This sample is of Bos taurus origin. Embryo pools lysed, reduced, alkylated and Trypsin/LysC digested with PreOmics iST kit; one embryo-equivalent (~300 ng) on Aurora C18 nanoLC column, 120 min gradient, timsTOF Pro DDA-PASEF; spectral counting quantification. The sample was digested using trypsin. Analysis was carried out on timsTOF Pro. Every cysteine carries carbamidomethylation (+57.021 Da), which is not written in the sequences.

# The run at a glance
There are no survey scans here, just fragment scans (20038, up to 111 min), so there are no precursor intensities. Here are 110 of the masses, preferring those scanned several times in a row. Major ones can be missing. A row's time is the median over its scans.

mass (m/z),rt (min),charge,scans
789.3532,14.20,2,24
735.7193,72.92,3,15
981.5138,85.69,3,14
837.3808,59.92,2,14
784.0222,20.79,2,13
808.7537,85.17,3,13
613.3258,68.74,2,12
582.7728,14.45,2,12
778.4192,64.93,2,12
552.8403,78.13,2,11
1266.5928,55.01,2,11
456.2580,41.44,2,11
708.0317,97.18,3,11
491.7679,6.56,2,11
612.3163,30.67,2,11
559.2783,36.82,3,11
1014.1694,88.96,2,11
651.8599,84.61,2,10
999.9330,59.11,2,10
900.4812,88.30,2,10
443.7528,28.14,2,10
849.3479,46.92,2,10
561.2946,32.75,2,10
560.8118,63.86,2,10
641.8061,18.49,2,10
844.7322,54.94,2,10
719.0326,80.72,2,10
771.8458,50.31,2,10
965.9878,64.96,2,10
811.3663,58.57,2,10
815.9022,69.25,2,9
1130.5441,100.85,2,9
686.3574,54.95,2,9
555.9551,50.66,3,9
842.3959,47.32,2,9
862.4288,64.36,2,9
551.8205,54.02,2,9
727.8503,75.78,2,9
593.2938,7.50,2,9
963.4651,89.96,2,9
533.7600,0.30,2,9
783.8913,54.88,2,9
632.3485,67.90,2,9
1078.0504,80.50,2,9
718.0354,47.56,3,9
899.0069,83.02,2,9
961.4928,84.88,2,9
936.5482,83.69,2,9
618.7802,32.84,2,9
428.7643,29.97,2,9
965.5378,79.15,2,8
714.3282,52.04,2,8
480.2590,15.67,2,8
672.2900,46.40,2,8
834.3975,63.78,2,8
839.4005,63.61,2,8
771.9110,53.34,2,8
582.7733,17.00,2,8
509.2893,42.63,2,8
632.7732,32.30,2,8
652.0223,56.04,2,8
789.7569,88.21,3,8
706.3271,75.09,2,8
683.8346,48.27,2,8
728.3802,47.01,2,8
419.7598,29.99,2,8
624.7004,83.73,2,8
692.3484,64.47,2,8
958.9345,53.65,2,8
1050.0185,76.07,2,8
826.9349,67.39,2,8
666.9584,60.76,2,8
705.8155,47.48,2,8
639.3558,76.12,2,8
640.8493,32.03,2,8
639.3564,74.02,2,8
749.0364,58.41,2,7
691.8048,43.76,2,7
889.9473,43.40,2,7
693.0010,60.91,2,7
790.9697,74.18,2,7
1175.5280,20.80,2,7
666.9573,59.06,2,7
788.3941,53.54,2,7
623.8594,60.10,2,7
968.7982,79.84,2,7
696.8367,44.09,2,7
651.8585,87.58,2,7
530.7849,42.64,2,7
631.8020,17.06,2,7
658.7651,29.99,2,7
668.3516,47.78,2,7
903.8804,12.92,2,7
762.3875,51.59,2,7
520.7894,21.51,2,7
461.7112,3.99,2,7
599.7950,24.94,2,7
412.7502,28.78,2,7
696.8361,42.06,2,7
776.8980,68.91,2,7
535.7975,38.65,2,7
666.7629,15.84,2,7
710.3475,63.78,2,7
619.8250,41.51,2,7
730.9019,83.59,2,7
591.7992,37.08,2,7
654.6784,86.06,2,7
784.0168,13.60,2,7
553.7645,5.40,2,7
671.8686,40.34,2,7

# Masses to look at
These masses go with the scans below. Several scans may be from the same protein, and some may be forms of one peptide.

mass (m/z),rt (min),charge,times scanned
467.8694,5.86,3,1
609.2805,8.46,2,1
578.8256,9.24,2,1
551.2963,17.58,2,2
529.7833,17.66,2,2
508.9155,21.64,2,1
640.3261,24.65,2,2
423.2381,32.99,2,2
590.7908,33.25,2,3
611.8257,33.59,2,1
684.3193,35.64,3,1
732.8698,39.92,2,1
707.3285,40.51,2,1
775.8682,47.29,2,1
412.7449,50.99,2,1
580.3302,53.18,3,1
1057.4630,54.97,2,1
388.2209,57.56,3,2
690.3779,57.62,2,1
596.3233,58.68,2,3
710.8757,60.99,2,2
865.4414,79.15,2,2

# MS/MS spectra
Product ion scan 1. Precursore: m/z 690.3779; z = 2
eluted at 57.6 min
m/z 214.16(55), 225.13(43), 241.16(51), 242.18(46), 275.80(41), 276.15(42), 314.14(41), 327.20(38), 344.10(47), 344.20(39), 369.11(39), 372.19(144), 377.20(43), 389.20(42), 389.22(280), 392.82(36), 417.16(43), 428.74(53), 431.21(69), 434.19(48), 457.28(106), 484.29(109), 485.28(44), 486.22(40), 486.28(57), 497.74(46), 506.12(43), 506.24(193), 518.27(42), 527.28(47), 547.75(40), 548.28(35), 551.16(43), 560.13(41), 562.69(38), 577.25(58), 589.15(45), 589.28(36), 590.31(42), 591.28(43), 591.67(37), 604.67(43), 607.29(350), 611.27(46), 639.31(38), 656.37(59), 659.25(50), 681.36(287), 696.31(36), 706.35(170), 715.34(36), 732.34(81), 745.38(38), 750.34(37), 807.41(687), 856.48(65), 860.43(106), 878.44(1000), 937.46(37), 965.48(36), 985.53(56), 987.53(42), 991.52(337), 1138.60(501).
Assignments:
ion	m/z
y2 +EK	276.15
y3 +T	377.20
y4 +E	506.24
y5 +T	607.29
y6 +V	706.35
y7 +T	807.41
y8 +A	878.44
y9 +I	991.52
y10 +F	1138.60
b3 +QLF	389.22
y5-H2O	589.28
y8-H2O	860.43
y8-NH3++	431.21
b2-NH3	225.13
b3-NH3	372.19
b4-H2O	484.29
b4-NH3	485.28
b6-H2O	656.37
b8-H2O	856.48
b9-H2O	985.53
parent-H2O++	681.36
Matches:
- QLFIATVTETEK (confidence 0.90)
Protein: Zn regulated GTPase metalloprotein activator 1 (ZNG1A, A0AAA9T844)

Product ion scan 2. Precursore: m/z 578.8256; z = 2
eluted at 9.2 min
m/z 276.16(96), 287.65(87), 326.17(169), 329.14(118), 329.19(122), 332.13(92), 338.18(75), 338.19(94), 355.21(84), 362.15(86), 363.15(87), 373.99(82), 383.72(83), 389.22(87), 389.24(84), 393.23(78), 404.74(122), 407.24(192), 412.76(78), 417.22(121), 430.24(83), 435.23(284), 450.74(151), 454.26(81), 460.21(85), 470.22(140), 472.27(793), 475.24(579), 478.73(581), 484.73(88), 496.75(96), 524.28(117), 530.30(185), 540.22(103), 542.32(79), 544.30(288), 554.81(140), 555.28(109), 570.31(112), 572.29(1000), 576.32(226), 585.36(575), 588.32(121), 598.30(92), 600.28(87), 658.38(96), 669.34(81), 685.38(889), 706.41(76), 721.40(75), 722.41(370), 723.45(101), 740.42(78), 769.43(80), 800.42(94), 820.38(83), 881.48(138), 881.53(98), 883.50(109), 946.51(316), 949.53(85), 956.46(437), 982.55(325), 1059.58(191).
Assignments:
ion	m/z
y2 +EK	276.16
y4 +PV	472.27
y5 +I	585.36
y6 +H	722.41
y7++ +H	430.24
y8 +S	946.51
y9 +L	1059.58
y9++	530.30
b4	435.23
b5 +H	572.29
b6 +I	685.38
b8 +PV	881.48
y4-H2O	454.26
b4-H2O	417.22
a4	407.24
a5	544.30
parent-NH3++	570.31
internal PVE	326.17
internal LSH	338.18
internal LSHH	475.24
Matches:
- PLSHHIPVEK (confidence 0.99)
Protein: Mesencephalic astrocyte-derived neurotrophic factor (MANF, P80513)

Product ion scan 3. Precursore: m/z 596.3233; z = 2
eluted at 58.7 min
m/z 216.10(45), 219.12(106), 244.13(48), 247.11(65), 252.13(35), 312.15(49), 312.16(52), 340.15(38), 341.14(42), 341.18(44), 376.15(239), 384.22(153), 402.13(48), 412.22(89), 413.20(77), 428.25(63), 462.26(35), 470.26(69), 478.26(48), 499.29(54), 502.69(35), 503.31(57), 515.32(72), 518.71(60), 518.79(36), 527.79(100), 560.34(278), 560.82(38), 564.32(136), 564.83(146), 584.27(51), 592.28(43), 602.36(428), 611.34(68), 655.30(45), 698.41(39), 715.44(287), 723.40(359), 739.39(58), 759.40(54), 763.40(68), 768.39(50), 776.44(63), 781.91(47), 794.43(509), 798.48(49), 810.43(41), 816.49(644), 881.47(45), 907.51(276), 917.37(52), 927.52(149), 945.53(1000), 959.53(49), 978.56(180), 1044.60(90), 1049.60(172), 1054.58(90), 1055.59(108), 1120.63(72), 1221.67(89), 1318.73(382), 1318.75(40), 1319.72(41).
Assignments:
ion	m/z
y4	515.32
y5 +S	602.36
y6 +L	715.44
y7 +T	816.49
y8 +E	945.53
y9 +V	1044.60
b2 +M[Oxidation]V	247.11
b3 +E	376.15
y6-NH3	698.41
y7-H2O	798.48
y8-H2O	927.52
b4-CH4SO	413.20
a2	219.12
parent-CH4SO++	564.32
internal LSNL	428.25
parent-CH4SO++ isotope	564.83
Matches:
- M[Oxidation]VETLSNLLR (confidence 0.99)
Protein: DNA ligase (LIG1, A0A3S5ZPU0)

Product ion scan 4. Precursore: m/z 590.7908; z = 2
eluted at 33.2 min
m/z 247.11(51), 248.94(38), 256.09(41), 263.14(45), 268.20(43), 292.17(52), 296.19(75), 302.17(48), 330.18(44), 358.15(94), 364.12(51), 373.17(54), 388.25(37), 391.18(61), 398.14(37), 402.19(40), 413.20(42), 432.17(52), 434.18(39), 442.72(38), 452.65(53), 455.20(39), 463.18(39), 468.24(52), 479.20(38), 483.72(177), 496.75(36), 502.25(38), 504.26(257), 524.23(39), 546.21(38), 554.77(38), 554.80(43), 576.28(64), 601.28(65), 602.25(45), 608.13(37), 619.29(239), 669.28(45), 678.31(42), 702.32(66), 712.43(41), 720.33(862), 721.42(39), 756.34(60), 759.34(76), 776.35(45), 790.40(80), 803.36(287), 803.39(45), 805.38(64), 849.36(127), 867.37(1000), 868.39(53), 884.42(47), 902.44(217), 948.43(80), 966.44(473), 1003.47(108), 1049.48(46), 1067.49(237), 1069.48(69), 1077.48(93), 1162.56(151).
Assignments:
ion	m/z
y3 +EDK	391.18
y4 +L	504.26
y5 +D	619.29
y6 +T	720.33
y7 +M[Oxidation]	867.37
y7++	434.18
y8 +V	966.44
y8++	483.72
y9 +T	1067.49
b7	790.40
y3-H2O	373.17
y5-H2O	601.28
y5-NH3	602.25
y6-H2O	702.32
y7-H2O	849.36
y7-CH4SO++	402.19
y8-CH4SO	902.44
y8-H2O	948.43
y9-H2O	1049.48
b3-H2O	296.19
internal VM[Oxidation]	247.11
internal M[Oxidation]TD	364.12
internal VM[Oxidation]TD	463.18
Matches:
- LTVM[Oxidation]TDLEDK (confidence 0.99)
Protein: LMAN2 protein (LMAN2, A6QP36)

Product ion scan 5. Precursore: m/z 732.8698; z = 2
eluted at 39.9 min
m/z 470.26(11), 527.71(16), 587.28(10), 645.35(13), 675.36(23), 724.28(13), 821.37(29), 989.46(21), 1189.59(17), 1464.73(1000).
Assignments:
ion	m/z
y12++	675.36
b5	587.28
b7 +FS	821.37
b9 +PA	989.46
b11 +SI	1189.59
parent	1464.73
Matches:
- DRDVTFSPASIEK (confidence 0.90)
Protein: Mesencephalic astrocyte-derived neurotrophic factor (MANF, P80513)

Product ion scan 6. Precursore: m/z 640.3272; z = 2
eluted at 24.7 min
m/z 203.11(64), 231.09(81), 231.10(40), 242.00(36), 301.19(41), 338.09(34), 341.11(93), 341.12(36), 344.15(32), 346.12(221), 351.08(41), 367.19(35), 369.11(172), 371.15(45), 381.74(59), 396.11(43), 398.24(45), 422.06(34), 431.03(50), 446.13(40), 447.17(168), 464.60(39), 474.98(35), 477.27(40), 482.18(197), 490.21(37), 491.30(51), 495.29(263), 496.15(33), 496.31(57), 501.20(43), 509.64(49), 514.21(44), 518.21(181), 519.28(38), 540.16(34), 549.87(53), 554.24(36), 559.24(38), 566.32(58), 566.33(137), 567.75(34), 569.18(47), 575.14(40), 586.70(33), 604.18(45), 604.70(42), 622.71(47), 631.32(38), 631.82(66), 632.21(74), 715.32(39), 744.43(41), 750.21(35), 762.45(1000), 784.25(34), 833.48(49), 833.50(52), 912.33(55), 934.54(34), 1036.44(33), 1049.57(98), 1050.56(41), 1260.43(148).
Assignments:
ion	m/z
y3 +GPK	301.19
y4 +P	398.24
y5 +P	495.29
y6 +A	566.33
y8 +PV	762.45
y8++	381.74
y9 +A	833.50
y10 +T	934.54
y11 +D	1049.57
b2 +TE	231.09
b3 +D	346.12
b4 +T	447.17
b5 +A	518.21
a2	203.11
parent-H2O++	631.32
parent-NH3++	631.82
Matches:
- TEDTAPVAPPGPK (confidence 0.99)
Protein: Semaphorin 3B (SEMA3B, E1B9T2)

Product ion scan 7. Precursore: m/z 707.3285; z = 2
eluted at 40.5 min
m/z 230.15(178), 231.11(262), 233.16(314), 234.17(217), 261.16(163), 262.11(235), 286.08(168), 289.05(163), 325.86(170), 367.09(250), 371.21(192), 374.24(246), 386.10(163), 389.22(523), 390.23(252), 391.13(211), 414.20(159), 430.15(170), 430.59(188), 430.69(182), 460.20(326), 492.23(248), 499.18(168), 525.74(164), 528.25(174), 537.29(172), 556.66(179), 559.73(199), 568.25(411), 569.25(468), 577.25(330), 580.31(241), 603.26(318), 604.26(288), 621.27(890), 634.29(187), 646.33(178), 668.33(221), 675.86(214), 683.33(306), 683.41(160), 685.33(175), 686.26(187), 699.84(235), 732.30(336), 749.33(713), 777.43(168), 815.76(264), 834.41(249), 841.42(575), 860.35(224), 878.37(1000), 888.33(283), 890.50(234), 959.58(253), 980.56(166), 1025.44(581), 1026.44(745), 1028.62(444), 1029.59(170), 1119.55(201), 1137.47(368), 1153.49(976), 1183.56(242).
Assignments:
ion	m/z
y4	492.23
y5 +E	621.27
y6 +Q	749.33
y7 +E	878.37
y8 +F	1025.44
y9 +Q	1153.49
y9++	577.25
b3 +FIQ	389.22
y5-H2O	603.26
y6-NH3	732.30
y7-H2O	860.35
y7-H2O++	430.69
y9-H2O++	568.25
b3-H2O	371.21
a2	233.16
y8 isotope	1026.44
Matches:
- FIQFEQEEDTK (confidence 0.99)
Protein: Ufm1-specific protease 2 (UFSP2, E1BK69)

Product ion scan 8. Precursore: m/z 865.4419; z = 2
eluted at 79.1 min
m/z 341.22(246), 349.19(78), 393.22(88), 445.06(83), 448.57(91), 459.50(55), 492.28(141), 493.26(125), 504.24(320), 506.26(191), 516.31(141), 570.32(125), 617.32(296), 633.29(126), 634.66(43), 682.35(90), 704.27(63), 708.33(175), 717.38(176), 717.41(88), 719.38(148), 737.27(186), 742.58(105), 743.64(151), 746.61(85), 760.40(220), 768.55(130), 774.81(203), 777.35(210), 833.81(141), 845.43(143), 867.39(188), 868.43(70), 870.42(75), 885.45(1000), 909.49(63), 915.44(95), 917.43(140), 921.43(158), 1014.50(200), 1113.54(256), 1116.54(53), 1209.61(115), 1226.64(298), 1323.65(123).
Assignments:
ion	m/z
y10	885.45
y11 +E	1014.50
y13 +LV	1226.64
b4	504.24
b5 +L	617.32
b7 +VE	845.43
b11	1113.54
y10-NH3	868.43
y13-NH3	1209.61
internal QLV	341.22
Matches:
- DFLQLVEPGGGGANSLR (confidence 0.90)
Protein: Semaphorin 3B (SEMA3B, E1B9T2)

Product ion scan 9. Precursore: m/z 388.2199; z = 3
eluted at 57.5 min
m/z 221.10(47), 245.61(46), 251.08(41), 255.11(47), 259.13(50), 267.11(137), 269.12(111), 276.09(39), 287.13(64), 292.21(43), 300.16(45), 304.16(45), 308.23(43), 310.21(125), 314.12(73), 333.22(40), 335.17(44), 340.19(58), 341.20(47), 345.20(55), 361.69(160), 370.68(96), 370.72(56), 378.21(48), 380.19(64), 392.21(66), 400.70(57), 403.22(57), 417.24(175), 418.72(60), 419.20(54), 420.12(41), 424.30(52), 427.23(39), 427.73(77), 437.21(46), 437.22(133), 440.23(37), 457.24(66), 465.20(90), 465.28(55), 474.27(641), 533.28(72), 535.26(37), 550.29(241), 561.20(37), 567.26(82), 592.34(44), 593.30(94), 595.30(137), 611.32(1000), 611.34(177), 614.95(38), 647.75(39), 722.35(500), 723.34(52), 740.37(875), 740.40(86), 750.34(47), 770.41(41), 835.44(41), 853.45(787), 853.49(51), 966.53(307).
Assignments:
ion	m/z
y2 +ER	304.16
y3 +L	417.24
y4 +G	474.27
y5 +H	611.32
y6 +E	740.37
y6++	370.68
y7 +L	853.45
y7++	427.23
y8 +L	966.53
b3 +PVL	310.21
b6++ +LEH	345.20
y2-NH3	287.13
y4-NH3	457.24
y5-H2O	593.30
y6-H2O	722.35
y6-NH3	723.34
y6-H2O++	361.69
y7-H2O	835.44
y7-NH3++	418.72
b3-H2O	292.21
internal EH	267.11
internal GLE	300.16
internal LEH	380.19
Matches:
- PVLLEHGLER (confidence 0.99)
Protein: DNA ligase (LIG1, A0A3S5ZPU0)

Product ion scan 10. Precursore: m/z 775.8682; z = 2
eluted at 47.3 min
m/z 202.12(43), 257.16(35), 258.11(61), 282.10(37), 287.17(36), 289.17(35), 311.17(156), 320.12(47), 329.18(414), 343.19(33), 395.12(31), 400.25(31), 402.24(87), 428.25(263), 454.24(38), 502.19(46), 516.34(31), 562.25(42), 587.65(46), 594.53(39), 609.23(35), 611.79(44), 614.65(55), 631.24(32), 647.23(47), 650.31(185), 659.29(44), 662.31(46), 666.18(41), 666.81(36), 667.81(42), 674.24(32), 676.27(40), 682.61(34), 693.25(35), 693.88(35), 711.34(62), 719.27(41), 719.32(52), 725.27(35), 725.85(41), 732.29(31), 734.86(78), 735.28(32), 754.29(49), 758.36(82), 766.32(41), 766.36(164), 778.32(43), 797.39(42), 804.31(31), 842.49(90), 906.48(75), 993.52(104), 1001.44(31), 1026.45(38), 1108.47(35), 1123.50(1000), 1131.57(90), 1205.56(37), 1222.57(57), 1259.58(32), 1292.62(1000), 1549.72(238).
Assignments:
ion	m/z
y5	650.31
y6 +F	797.39
y8 +DN	1026.45
y9 +P	1123.50
y9++	562.25
y10 +V	1222.57
y10++	611.79
y12++ +SQ	719.32
b3 +ISQ	329.18
b4 +V	428.25
y2-H2O	257.16
y10-NH3	1205.56
y11-H2O++	666.81
b3-H2O	311.17
b11-NH3	1259.58
a4	400.25
Matches:
- ISQVPDNFPDYQK (confidence 0.90)
Protein: Lanosterol synthase (LSS, P84466)

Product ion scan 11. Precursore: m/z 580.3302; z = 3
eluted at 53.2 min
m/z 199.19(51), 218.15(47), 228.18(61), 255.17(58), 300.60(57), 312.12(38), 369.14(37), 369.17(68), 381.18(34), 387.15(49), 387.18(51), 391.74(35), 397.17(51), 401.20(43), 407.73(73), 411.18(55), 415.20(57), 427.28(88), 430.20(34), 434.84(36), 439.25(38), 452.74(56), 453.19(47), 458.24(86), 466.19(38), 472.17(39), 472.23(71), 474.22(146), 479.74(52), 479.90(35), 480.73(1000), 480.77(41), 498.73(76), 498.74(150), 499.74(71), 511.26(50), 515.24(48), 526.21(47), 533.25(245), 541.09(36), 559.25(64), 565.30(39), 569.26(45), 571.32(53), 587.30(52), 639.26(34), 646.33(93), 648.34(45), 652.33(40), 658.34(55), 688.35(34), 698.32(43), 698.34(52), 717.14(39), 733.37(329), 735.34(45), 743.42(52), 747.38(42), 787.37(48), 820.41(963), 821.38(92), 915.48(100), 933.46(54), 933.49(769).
Assignments: nothing assigned
Matches: unassigned

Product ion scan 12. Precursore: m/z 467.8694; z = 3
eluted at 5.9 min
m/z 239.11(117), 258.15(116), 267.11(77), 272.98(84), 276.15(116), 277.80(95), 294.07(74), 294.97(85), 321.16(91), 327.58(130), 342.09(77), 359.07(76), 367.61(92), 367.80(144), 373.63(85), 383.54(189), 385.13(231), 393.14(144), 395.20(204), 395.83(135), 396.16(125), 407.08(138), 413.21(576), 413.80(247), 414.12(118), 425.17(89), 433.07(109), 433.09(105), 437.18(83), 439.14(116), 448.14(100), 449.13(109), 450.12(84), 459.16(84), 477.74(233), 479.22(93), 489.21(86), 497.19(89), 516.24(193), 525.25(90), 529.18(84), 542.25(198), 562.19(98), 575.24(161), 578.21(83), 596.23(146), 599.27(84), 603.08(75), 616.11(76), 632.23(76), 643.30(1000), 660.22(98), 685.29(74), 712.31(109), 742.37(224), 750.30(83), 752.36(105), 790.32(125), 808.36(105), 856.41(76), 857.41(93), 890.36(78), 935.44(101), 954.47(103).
Assignments:
ion	m/z
y2 +EK	276.15
y3 +H	413.21
y4 +E	542.25
y5 +T	643.30
y6 +V	742.37
y7 +N	856.41
b4	449.13
b6 +PN	660.22
y2-H2O	258.15
y3-H2O	395.20
y8-H2O	935.44
b4-CH4SO	385.13
b6-CH4SO	596.23
a6	632.23
internal TEHE	497.19
Matches:
- AM[Oxidation]DDPNVTEHEK (confidence 0.99)
Protein: Carnitine O-acetyltransferase (CRAT, Q08DN5)

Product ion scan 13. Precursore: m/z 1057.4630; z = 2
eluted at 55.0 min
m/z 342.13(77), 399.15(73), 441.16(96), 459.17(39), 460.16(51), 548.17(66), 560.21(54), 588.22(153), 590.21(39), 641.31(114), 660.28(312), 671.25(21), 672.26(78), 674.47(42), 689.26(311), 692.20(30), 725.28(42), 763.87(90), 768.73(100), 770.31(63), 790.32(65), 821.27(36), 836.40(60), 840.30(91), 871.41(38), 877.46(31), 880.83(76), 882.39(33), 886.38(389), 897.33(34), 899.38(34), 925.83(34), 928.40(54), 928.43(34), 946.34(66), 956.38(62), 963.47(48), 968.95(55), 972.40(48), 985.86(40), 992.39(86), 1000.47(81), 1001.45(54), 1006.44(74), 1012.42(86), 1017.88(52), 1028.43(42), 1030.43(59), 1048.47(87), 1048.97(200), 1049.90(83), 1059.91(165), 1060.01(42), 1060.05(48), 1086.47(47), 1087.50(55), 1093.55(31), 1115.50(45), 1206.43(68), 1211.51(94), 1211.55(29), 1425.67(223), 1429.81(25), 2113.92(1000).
Assignments:
ion	m/z
y6	660.28
y8 +PE	886.38
y13	1425.67
y14++ +T	763.87
y17++ +EAE	928.43
b4	459.17
b5 +E	588.22
b6 +T	689.26
b9 +PIE	1028.43
b4-H2O	441.16
b6-H2O	671.25
parent-H2O++	1048.47
parent-NH3++	1048.97
parent	2113.92
internal PEGD	399.15
Matches:
- EEEAETPIESLPEPEGDDK (confidence 0.90)
Protein: DNA ligase (LIG1, A0A3S5ZPU0)

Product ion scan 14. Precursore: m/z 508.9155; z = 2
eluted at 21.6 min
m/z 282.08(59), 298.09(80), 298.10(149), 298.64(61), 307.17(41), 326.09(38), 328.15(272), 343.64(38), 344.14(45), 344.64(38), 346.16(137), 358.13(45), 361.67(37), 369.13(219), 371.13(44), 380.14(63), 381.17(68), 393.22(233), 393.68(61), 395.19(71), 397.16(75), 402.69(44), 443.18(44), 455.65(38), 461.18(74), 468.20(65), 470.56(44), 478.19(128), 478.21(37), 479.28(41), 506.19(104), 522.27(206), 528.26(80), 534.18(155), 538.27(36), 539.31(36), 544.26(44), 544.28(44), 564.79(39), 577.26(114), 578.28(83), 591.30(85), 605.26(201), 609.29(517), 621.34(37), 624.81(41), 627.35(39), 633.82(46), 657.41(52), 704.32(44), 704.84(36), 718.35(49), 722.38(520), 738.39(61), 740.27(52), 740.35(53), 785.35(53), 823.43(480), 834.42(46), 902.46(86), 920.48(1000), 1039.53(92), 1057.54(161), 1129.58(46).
Assignments: nothing assigned
Matches: unidentified

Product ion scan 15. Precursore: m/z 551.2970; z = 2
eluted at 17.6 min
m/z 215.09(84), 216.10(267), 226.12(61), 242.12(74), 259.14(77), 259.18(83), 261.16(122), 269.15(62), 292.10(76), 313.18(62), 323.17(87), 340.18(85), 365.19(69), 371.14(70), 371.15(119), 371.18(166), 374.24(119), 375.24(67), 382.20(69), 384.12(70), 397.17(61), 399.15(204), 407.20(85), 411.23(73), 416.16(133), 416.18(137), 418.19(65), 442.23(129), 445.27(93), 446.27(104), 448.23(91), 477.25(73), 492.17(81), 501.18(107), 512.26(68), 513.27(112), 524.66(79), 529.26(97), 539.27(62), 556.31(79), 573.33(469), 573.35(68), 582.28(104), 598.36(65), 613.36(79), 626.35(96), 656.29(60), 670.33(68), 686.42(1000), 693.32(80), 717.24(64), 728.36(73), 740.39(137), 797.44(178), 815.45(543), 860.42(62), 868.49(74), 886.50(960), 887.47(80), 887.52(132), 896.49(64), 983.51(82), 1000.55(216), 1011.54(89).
Assignments:
ion	m/z
y2 +NK	261.16
y3 +I	374.24
y4 +A	445.27
y5 +Q	573.33
y6 +I	686.42
y7 +E	815.45
y8 +A	886.50
y9 +N	1000.55
b2 +TN	216.10
b4 +AE	416.18
b5 +I	529.26
b7 +QA	728.36
y5-NH3	556.31
y7-H2O	797.44
y8-H2O	868.49
y9-NH3	983.51
b4-NH3	399.15
a3	259.14
Matches:
- TNAEIQAINK (confidence 0.99)
Protein: Annexin A6 (ANXA6, P79134)

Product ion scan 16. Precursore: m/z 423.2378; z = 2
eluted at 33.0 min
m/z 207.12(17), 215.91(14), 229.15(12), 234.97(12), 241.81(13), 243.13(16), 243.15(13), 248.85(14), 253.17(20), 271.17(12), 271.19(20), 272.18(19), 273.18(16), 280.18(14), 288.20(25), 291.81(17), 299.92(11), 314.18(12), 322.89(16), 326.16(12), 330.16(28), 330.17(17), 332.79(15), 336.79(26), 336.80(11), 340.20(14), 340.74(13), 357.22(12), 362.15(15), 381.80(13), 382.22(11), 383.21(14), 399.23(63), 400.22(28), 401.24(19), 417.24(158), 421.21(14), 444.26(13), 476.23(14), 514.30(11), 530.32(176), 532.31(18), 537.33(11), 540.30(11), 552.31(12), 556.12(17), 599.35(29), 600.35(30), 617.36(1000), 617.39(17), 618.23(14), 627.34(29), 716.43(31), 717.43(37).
Assignments:
ion	m/z
y2 +IR	288.20
y3 +E	417.24
y4 +L	530.32
y5 +S	617.36
y6 +V	716.43
y2-NH3	271.17
y3-H2O	399.23
y5-H2O	599.35
internal LE	243.13
internal SLE	330.16
Matches:
- EVSLEIR (confidence 0.99)
Protein: Hyaluronan and proteoglycan link protein 3 (HAPLN3, A5PK97)

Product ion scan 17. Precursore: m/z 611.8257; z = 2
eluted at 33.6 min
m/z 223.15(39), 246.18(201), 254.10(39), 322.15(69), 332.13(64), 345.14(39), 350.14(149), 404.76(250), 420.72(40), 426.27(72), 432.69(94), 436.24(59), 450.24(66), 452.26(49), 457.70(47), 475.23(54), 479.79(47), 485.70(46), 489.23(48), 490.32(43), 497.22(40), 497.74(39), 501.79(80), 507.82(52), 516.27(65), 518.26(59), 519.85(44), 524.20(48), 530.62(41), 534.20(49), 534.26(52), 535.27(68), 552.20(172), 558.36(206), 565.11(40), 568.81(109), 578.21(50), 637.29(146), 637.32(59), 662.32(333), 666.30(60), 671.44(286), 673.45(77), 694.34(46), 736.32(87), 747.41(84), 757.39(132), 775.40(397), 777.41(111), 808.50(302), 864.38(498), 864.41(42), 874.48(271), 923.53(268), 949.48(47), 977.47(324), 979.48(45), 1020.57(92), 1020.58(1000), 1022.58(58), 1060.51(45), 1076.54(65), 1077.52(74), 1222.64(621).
Assignments:
ion	m/z
y2 +VK	246.18
y5 +AQL	558.36
y6 +L	671.44
y7 +H	808.50
y7++	404.76
y8 +D	923.53
y9 +P	1020.58
b5	552.20
b7 +LA	736.32
b8 +Q	864.38
b8++	432.69
b9 +L	977.47
b9++	489.23
b10 +V	1076.54
y9-H2O++	501.79
b5-H2O	534.20
parent	1222.64
internal PDH	350.14
internal LAQL	426.27
internal HLAQ	450.24
internal PDHLA	534.26
internal PDHLAQ	662.32
Matches:
- SDPDHLAQLVK (confidence 0.99)
Protein: Unconventional myosin-VI (MYO6, E1BPK6)

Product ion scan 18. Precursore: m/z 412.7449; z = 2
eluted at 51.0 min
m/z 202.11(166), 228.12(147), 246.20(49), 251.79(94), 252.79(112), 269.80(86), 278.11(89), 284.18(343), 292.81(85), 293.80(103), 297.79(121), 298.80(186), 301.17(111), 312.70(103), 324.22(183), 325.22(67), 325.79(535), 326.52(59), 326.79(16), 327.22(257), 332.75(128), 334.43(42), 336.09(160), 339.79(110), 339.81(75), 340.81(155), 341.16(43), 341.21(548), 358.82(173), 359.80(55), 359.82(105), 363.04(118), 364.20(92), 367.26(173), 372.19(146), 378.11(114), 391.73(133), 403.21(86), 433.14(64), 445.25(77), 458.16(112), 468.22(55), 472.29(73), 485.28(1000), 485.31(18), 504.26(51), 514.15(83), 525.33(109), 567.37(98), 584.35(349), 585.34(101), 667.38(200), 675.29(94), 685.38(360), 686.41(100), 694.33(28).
Assignments: nothing assigned
Matches: no peptide assigned

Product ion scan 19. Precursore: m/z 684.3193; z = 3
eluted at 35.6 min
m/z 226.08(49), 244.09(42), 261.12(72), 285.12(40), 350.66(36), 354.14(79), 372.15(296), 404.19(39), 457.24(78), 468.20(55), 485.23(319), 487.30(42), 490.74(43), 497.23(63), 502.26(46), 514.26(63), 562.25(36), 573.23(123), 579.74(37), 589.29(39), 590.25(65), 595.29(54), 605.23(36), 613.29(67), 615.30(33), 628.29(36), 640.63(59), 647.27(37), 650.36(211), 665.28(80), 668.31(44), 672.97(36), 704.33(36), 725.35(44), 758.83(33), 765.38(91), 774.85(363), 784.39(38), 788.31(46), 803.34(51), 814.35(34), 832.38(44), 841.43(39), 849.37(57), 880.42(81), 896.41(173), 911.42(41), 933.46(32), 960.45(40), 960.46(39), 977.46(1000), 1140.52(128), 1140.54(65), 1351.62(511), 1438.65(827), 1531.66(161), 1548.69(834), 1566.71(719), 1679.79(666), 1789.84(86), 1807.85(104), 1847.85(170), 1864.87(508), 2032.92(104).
Assignments:
ion	m/z
y4	487.30
y5 +Y	650.36
y6 +D	765.38
y7 +D	880.42
y8 +P	977.46
y9 +Y	1140.52
y11 +PN	1351.62
y12 +S	1438.65
y13 +Q	1566.71
y14 +I	1679.79
y15 +Q	1807.85
y16 +G	1864.87
b3 +DAG	244.09
b4 +Q	372.15
b5 +I	485.23
b6 +Q	613.29
b9 +SPN	911.42
y13-H2O	1548.69
y13-H2O++	774.85
y15-H2O	1789.84
y16-NH3	1847.85
b3-H2O	226.08
b4-H2O	354.14
b5-NH3	468.20
b6-H2O	595.29
internal YP	261.12
internal PDDYR	647.27
Matches:
- DAGQIQSPNYPDDYRPSK (confidence 0.99)
Protein: Metalloendopeptidase (TLL2, F1MF35)

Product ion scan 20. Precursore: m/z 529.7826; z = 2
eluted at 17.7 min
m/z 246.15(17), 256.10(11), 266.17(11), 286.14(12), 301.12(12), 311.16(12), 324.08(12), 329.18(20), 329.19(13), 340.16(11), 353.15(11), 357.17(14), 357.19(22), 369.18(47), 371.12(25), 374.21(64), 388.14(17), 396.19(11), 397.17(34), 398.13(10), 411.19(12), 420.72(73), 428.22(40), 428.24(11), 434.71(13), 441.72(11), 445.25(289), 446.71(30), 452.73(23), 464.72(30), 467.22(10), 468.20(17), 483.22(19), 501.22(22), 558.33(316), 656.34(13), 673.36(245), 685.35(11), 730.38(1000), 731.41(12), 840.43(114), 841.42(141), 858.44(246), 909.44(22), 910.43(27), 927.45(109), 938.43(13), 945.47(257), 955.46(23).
Assignments:
ion	m/z
y2 +AR	246.15
y3 +Q	374.21
y4 +A	445.25
y5 +I	558.33
y6 +D	673.36
y7 +G	730.38
y8 +Q	858.44
y9 +S	945.47
b3 +LSQ	329.18
b5 +GD	501.22
b7 +IA	685.35
y3-NH3	357.19
y4-NH3	428.22
y6-NH3	656.34
y8-H2O	840.43
y8-NH3	841.42
y8-H2O++	420.72
y9-NH3++	464.72
b4-NH3	369.18
b5-H2O	483.22
internal GDI	286.14
internal GDIA	357.17
internal SQGD	388.14
Matches:
- LSQGDIAQAR (confidence 0.99)
Protein: Metalloendopeptidase (TLL2, F1MF35)

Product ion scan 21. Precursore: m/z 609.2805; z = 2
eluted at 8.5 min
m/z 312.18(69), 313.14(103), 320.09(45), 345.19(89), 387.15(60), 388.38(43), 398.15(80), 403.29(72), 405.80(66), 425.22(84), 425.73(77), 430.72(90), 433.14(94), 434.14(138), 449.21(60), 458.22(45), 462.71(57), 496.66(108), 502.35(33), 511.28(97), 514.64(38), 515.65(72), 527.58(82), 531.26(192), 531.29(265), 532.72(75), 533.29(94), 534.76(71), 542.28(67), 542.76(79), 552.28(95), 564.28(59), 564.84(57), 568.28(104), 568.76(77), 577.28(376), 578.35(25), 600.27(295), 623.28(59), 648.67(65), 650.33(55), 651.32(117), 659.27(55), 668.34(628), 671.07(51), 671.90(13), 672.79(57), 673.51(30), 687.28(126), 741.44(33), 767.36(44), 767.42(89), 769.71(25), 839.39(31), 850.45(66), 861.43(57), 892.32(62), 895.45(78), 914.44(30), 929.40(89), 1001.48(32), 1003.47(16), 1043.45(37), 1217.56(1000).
Assignments:
ion	m/z
y4	531.29
y5 +H	668.34
y6 +V	767.42
y7 +M[Oxidation]	914.44
y8 +S	1001.48
b6	687.28
b8 +EL	929.40
b9 +N	1043.45
y5-H2O	650.33
y5-NH3	651.32
y7-CH4SO	850.45
y7-NH3++	449.21
y9-H2O++	542.76
b4-CH4SO	387.15
b4-H2O	433.14
b6-CH4SO	623.28
parent-CH4SO++	577.28
parent-H2O++	600.27
parent	1217.56
Matches:
- DTSM[Oxidation]VHELNR (confidence 0.99)
Protein: Protein transport protein Sec61 subunit alpha isoform 2 (SEC61A2, Q2KHX4)

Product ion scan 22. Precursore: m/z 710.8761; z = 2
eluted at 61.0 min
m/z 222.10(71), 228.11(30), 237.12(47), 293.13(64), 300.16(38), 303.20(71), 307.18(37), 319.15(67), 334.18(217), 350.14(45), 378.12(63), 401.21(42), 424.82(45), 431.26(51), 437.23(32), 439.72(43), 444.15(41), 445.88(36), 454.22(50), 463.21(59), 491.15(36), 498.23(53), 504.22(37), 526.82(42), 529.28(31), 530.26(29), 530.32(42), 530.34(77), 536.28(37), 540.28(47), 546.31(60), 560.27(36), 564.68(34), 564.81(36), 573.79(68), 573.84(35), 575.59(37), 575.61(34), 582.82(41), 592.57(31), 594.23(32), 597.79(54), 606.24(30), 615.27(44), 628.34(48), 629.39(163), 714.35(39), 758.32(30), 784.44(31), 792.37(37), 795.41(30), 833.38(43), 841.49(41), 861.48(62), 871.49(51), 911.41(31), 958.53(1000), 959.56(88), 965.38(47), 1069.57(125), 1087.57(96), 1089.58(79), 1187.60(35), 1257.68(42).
Assignments:
ion	m/z
y3 +GVK	303.20
y4 +Q	431.26
y5 +V	530.34
y6 +V	629.39
y8 +TM	861.48
y9 +P	958.53
y10 +E	1087.57
y12 +GI	1257.68
b3 +YGI	334.18
b4 +E	463.21
b5 +P	560.27
y10-H2O	1069.57
internal GIE	300.16
Matches:
- YGIEPTMVVQGVK (confidence 0.99)
Protein: Ubiquitin-like modifier-activating enzyme 6 (UBA6, F1ME38)

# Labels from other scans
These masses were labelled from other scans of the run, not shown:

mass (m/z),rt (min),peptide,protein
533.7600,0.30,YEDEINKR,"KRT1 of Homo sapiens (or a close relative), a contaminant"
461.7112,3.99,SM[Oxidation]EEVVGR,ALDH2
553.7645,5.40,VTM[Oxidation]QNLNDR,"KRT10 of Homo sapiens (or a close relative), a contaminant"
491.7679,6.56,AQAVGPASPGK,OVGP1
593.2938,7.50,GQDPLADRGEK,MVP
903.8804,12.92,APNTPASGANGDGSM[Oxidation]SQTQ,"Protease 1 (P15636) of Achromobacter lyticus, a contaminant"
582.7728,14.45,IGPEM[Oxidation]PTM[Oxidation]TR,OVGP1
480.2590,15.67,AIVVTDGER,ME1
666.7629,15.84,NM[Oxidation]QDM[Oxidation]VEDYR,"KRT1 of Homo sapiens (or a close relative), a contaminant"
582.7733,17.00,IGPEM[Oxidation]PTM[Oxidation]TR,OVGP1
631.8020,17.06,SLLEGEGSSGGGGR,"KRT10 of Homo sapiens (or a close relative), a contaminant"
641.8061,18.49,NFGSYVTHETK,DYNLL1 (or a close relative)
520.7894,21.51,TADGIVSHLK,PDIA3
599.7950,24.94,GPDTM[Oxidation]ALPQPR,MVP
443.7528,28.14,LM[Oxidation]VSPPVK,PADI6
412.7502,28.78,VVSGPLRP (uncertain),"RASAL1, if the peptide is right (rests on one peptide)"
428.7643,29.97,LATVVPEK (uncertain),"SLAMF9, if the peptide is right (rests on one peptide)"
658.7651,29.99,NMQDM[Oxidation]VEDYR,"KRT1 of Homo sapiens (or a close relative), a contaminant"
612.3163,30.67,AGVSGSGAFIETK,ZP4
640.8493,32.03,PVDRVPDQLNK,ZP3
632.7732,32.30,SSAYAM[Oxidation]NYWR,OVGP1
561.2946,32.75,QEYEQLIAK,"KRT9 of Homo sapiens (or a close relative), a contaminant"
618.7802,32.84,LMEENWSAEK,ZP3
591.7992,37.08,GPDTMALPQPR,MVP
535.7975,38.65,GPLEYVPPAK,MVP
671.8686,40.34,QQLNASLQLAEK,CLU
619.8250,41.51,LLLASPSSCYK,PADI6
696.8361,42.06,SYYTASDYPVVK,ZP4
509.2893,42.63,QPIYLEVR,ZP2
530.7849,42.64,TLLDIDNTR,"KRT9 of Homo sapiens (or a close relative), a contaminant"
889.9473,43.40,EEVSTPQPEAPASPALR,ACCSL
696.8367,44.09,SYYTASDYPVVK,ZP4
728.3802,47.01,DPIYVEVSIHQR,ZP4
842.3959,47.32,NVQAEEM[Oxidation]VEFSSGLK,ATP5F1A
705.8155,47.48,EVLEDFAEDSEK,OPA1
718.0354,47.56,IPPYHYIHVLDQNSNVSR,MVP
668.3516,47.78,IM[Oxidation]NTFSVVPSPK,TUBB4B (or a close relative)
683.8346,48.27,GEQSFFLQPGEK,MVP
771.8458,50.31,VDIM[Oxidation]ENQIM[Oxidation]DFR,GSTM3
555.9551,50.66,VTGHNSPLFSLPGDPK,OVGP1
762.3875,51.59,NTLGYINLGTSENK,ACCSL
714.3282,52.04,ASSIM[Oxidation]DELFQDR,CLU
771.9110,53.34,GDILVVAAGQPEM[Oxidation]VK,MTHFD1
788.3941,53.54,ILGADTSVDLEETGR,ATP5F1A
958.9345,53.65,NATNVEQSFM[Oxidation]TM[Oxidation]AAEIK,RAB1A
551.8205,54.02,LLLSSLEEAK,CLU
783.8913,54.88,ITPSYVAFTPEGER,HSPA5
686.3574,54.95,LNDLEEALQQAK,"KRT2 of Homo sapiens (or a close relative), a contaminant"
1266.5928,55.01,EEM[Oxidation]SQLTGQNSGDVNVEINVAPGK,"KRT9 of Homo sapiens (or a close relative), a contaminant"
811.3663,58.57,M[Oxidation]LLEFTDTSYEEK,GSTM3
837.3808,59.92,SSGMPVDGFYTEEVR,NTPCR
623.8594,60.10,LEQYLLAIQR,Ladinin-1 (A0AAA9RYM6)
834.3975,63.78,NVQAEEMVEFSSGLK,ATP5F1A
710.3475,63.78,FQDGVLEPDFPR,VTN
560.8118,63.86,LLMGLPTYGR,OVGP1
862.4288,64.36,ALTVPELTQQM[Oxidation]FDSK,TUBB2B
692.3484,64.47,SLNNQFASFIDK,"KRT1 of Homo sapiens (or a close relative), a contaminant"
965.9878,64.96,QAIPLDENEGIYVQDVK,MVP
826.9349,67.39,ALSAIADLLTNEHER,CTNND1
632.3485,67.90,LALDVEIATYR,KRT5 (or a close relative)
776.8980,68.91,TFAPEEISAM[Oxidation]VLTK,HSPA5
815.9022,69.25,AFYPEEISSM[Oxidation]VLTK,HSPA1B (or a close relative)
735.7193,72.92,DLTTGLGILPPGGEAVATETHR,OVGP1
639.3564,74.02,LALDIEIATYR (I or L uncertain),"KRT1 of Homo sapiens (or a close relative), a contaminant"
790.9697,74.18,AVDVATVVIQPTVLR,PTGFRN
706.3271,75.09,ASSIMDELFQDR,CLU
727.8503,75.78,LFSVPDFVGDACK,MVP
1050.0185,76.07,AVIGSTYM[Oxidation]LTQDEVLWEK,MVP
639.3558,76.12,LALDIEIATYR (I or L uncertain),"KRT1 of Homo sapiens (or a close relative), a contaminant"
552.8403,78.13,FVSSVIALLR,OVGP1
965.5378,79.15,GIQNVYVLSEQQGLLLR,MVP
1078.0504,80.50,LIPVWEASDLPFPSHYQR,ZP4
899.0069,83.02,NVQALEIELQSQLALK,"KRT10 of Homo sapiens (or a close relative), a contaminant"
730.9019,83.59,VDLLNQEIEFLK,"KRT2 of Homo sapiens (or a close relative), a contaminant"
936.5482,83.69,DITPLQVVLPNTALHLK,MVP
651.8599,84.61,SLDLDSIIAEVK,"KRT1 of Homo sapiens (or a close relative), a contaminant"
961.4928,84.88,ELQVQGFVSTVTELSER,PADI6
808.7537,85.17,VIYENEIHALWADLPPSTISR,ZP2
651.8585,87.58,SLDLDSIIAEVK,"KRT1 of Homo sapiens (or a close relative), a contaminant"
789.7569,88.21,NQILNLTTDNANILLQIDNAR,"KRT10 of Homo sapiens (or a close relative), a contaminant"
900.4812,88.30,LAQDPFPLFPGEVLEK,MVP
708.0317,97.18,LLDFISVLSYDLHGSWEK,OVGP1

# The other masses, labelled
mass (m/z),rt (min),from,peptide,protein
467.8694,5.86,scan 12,AM[Oxidation]DDPNVTEHEK,CRAT
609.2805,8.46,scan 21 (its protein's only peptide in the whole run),DTSM[Oxidation]VHELNR,SEC61A2 (rests on one peptide)
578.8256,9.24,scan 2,PLSHHIPVEK,MANF
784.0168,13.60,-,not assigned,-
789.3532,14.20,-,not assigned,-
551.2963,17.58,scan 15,TNAEIQAINK,ANXA6
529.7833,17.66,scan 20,LSQGDIAQAR,TLL2
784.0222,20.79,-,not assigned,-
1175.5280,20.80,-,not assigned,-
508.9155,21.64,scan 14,not assigned,-
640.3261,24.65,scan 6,TEDTAPVAPPGPK,SEMA3B
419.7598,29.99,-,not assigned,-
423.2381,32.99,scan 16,EVSLEIR,HAPLN3
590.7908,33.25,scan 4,LTVM[Oxidation]TDLEDK,LMAN2
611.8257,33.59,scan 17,SDPDHLAQLVK,MYO6
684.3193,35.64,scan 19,DAGQIQSPNYPDDYRPSK,TLL2
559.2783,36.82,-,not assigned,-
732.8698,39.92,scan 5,DRDVTFSPASIEK,MANF
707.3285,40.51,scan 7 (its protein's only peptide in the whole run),FIQFEQEEDTK,UFSP2 (rests on one peptide)
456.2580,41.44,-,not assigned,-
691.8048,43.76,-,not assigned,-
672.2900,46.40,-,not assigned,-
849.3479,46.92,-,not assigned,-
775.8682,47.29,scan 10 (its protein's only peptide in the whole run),ISQVPDNFPDYQK,LSS (rests on one peptide)
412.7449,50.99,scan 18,not assigned,-
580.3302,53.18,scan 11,not assigned,-
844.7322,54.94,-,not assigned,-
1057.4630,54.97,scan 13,EEEAETPIESLPEPEGDDK,LIG1
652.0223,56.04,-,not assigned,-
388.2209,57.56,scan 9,PVLLEHGLER,LIG1
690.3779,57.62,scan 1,QLFIATVTETEK,ZNG1A
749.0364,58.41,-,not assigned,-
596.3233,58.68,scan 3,M[Oxidation]VETLSNLLR,LIG1
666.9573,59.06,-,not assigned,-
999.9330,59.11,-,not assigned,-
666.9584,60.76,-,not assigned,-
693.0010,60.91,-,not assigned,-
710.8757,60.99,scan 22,YGIEPTMVVQGVK,UBA6
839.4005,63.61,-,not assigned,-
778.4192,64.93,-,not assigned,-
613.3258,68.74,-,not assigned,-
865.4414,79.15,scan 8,DFLQLVEPGGGGANSLR,SEMA3B
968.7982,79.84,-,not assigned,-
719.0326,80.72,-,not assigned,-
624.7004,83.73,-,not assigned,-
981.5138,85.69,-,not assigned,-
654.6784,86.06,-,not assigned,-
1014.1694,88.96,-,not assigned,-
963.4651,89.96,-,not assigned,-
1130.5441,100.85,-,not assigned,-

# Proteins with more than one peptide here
- Scans 2 and 5: 2 peptides of Mesencephalic astrocyte-derived neurotrophic factor (MANF, P80513). These scans cover residues 43-55 and 92-101 of its 179 residues.
- Scans 3, 9 and 13: 3 peptides of DNA ligase (LIG1, A0A3S5ZPU0). These scans cover residues 306-324, 457-466 and 667-676 of its 1068 residues.
- Scans 6 and 8: 2 peptides of Semaphorin 3B (SEMA3B, E1B9T2). These scans cover residues 679-691 and 696-712 of its 753 residues.
- Scans 19 and 20: 2 peptides of Metalloendopeptidase (TLL2, F1MF35). These scans cover residues 339-348 and 476-493 of its 1020 residues.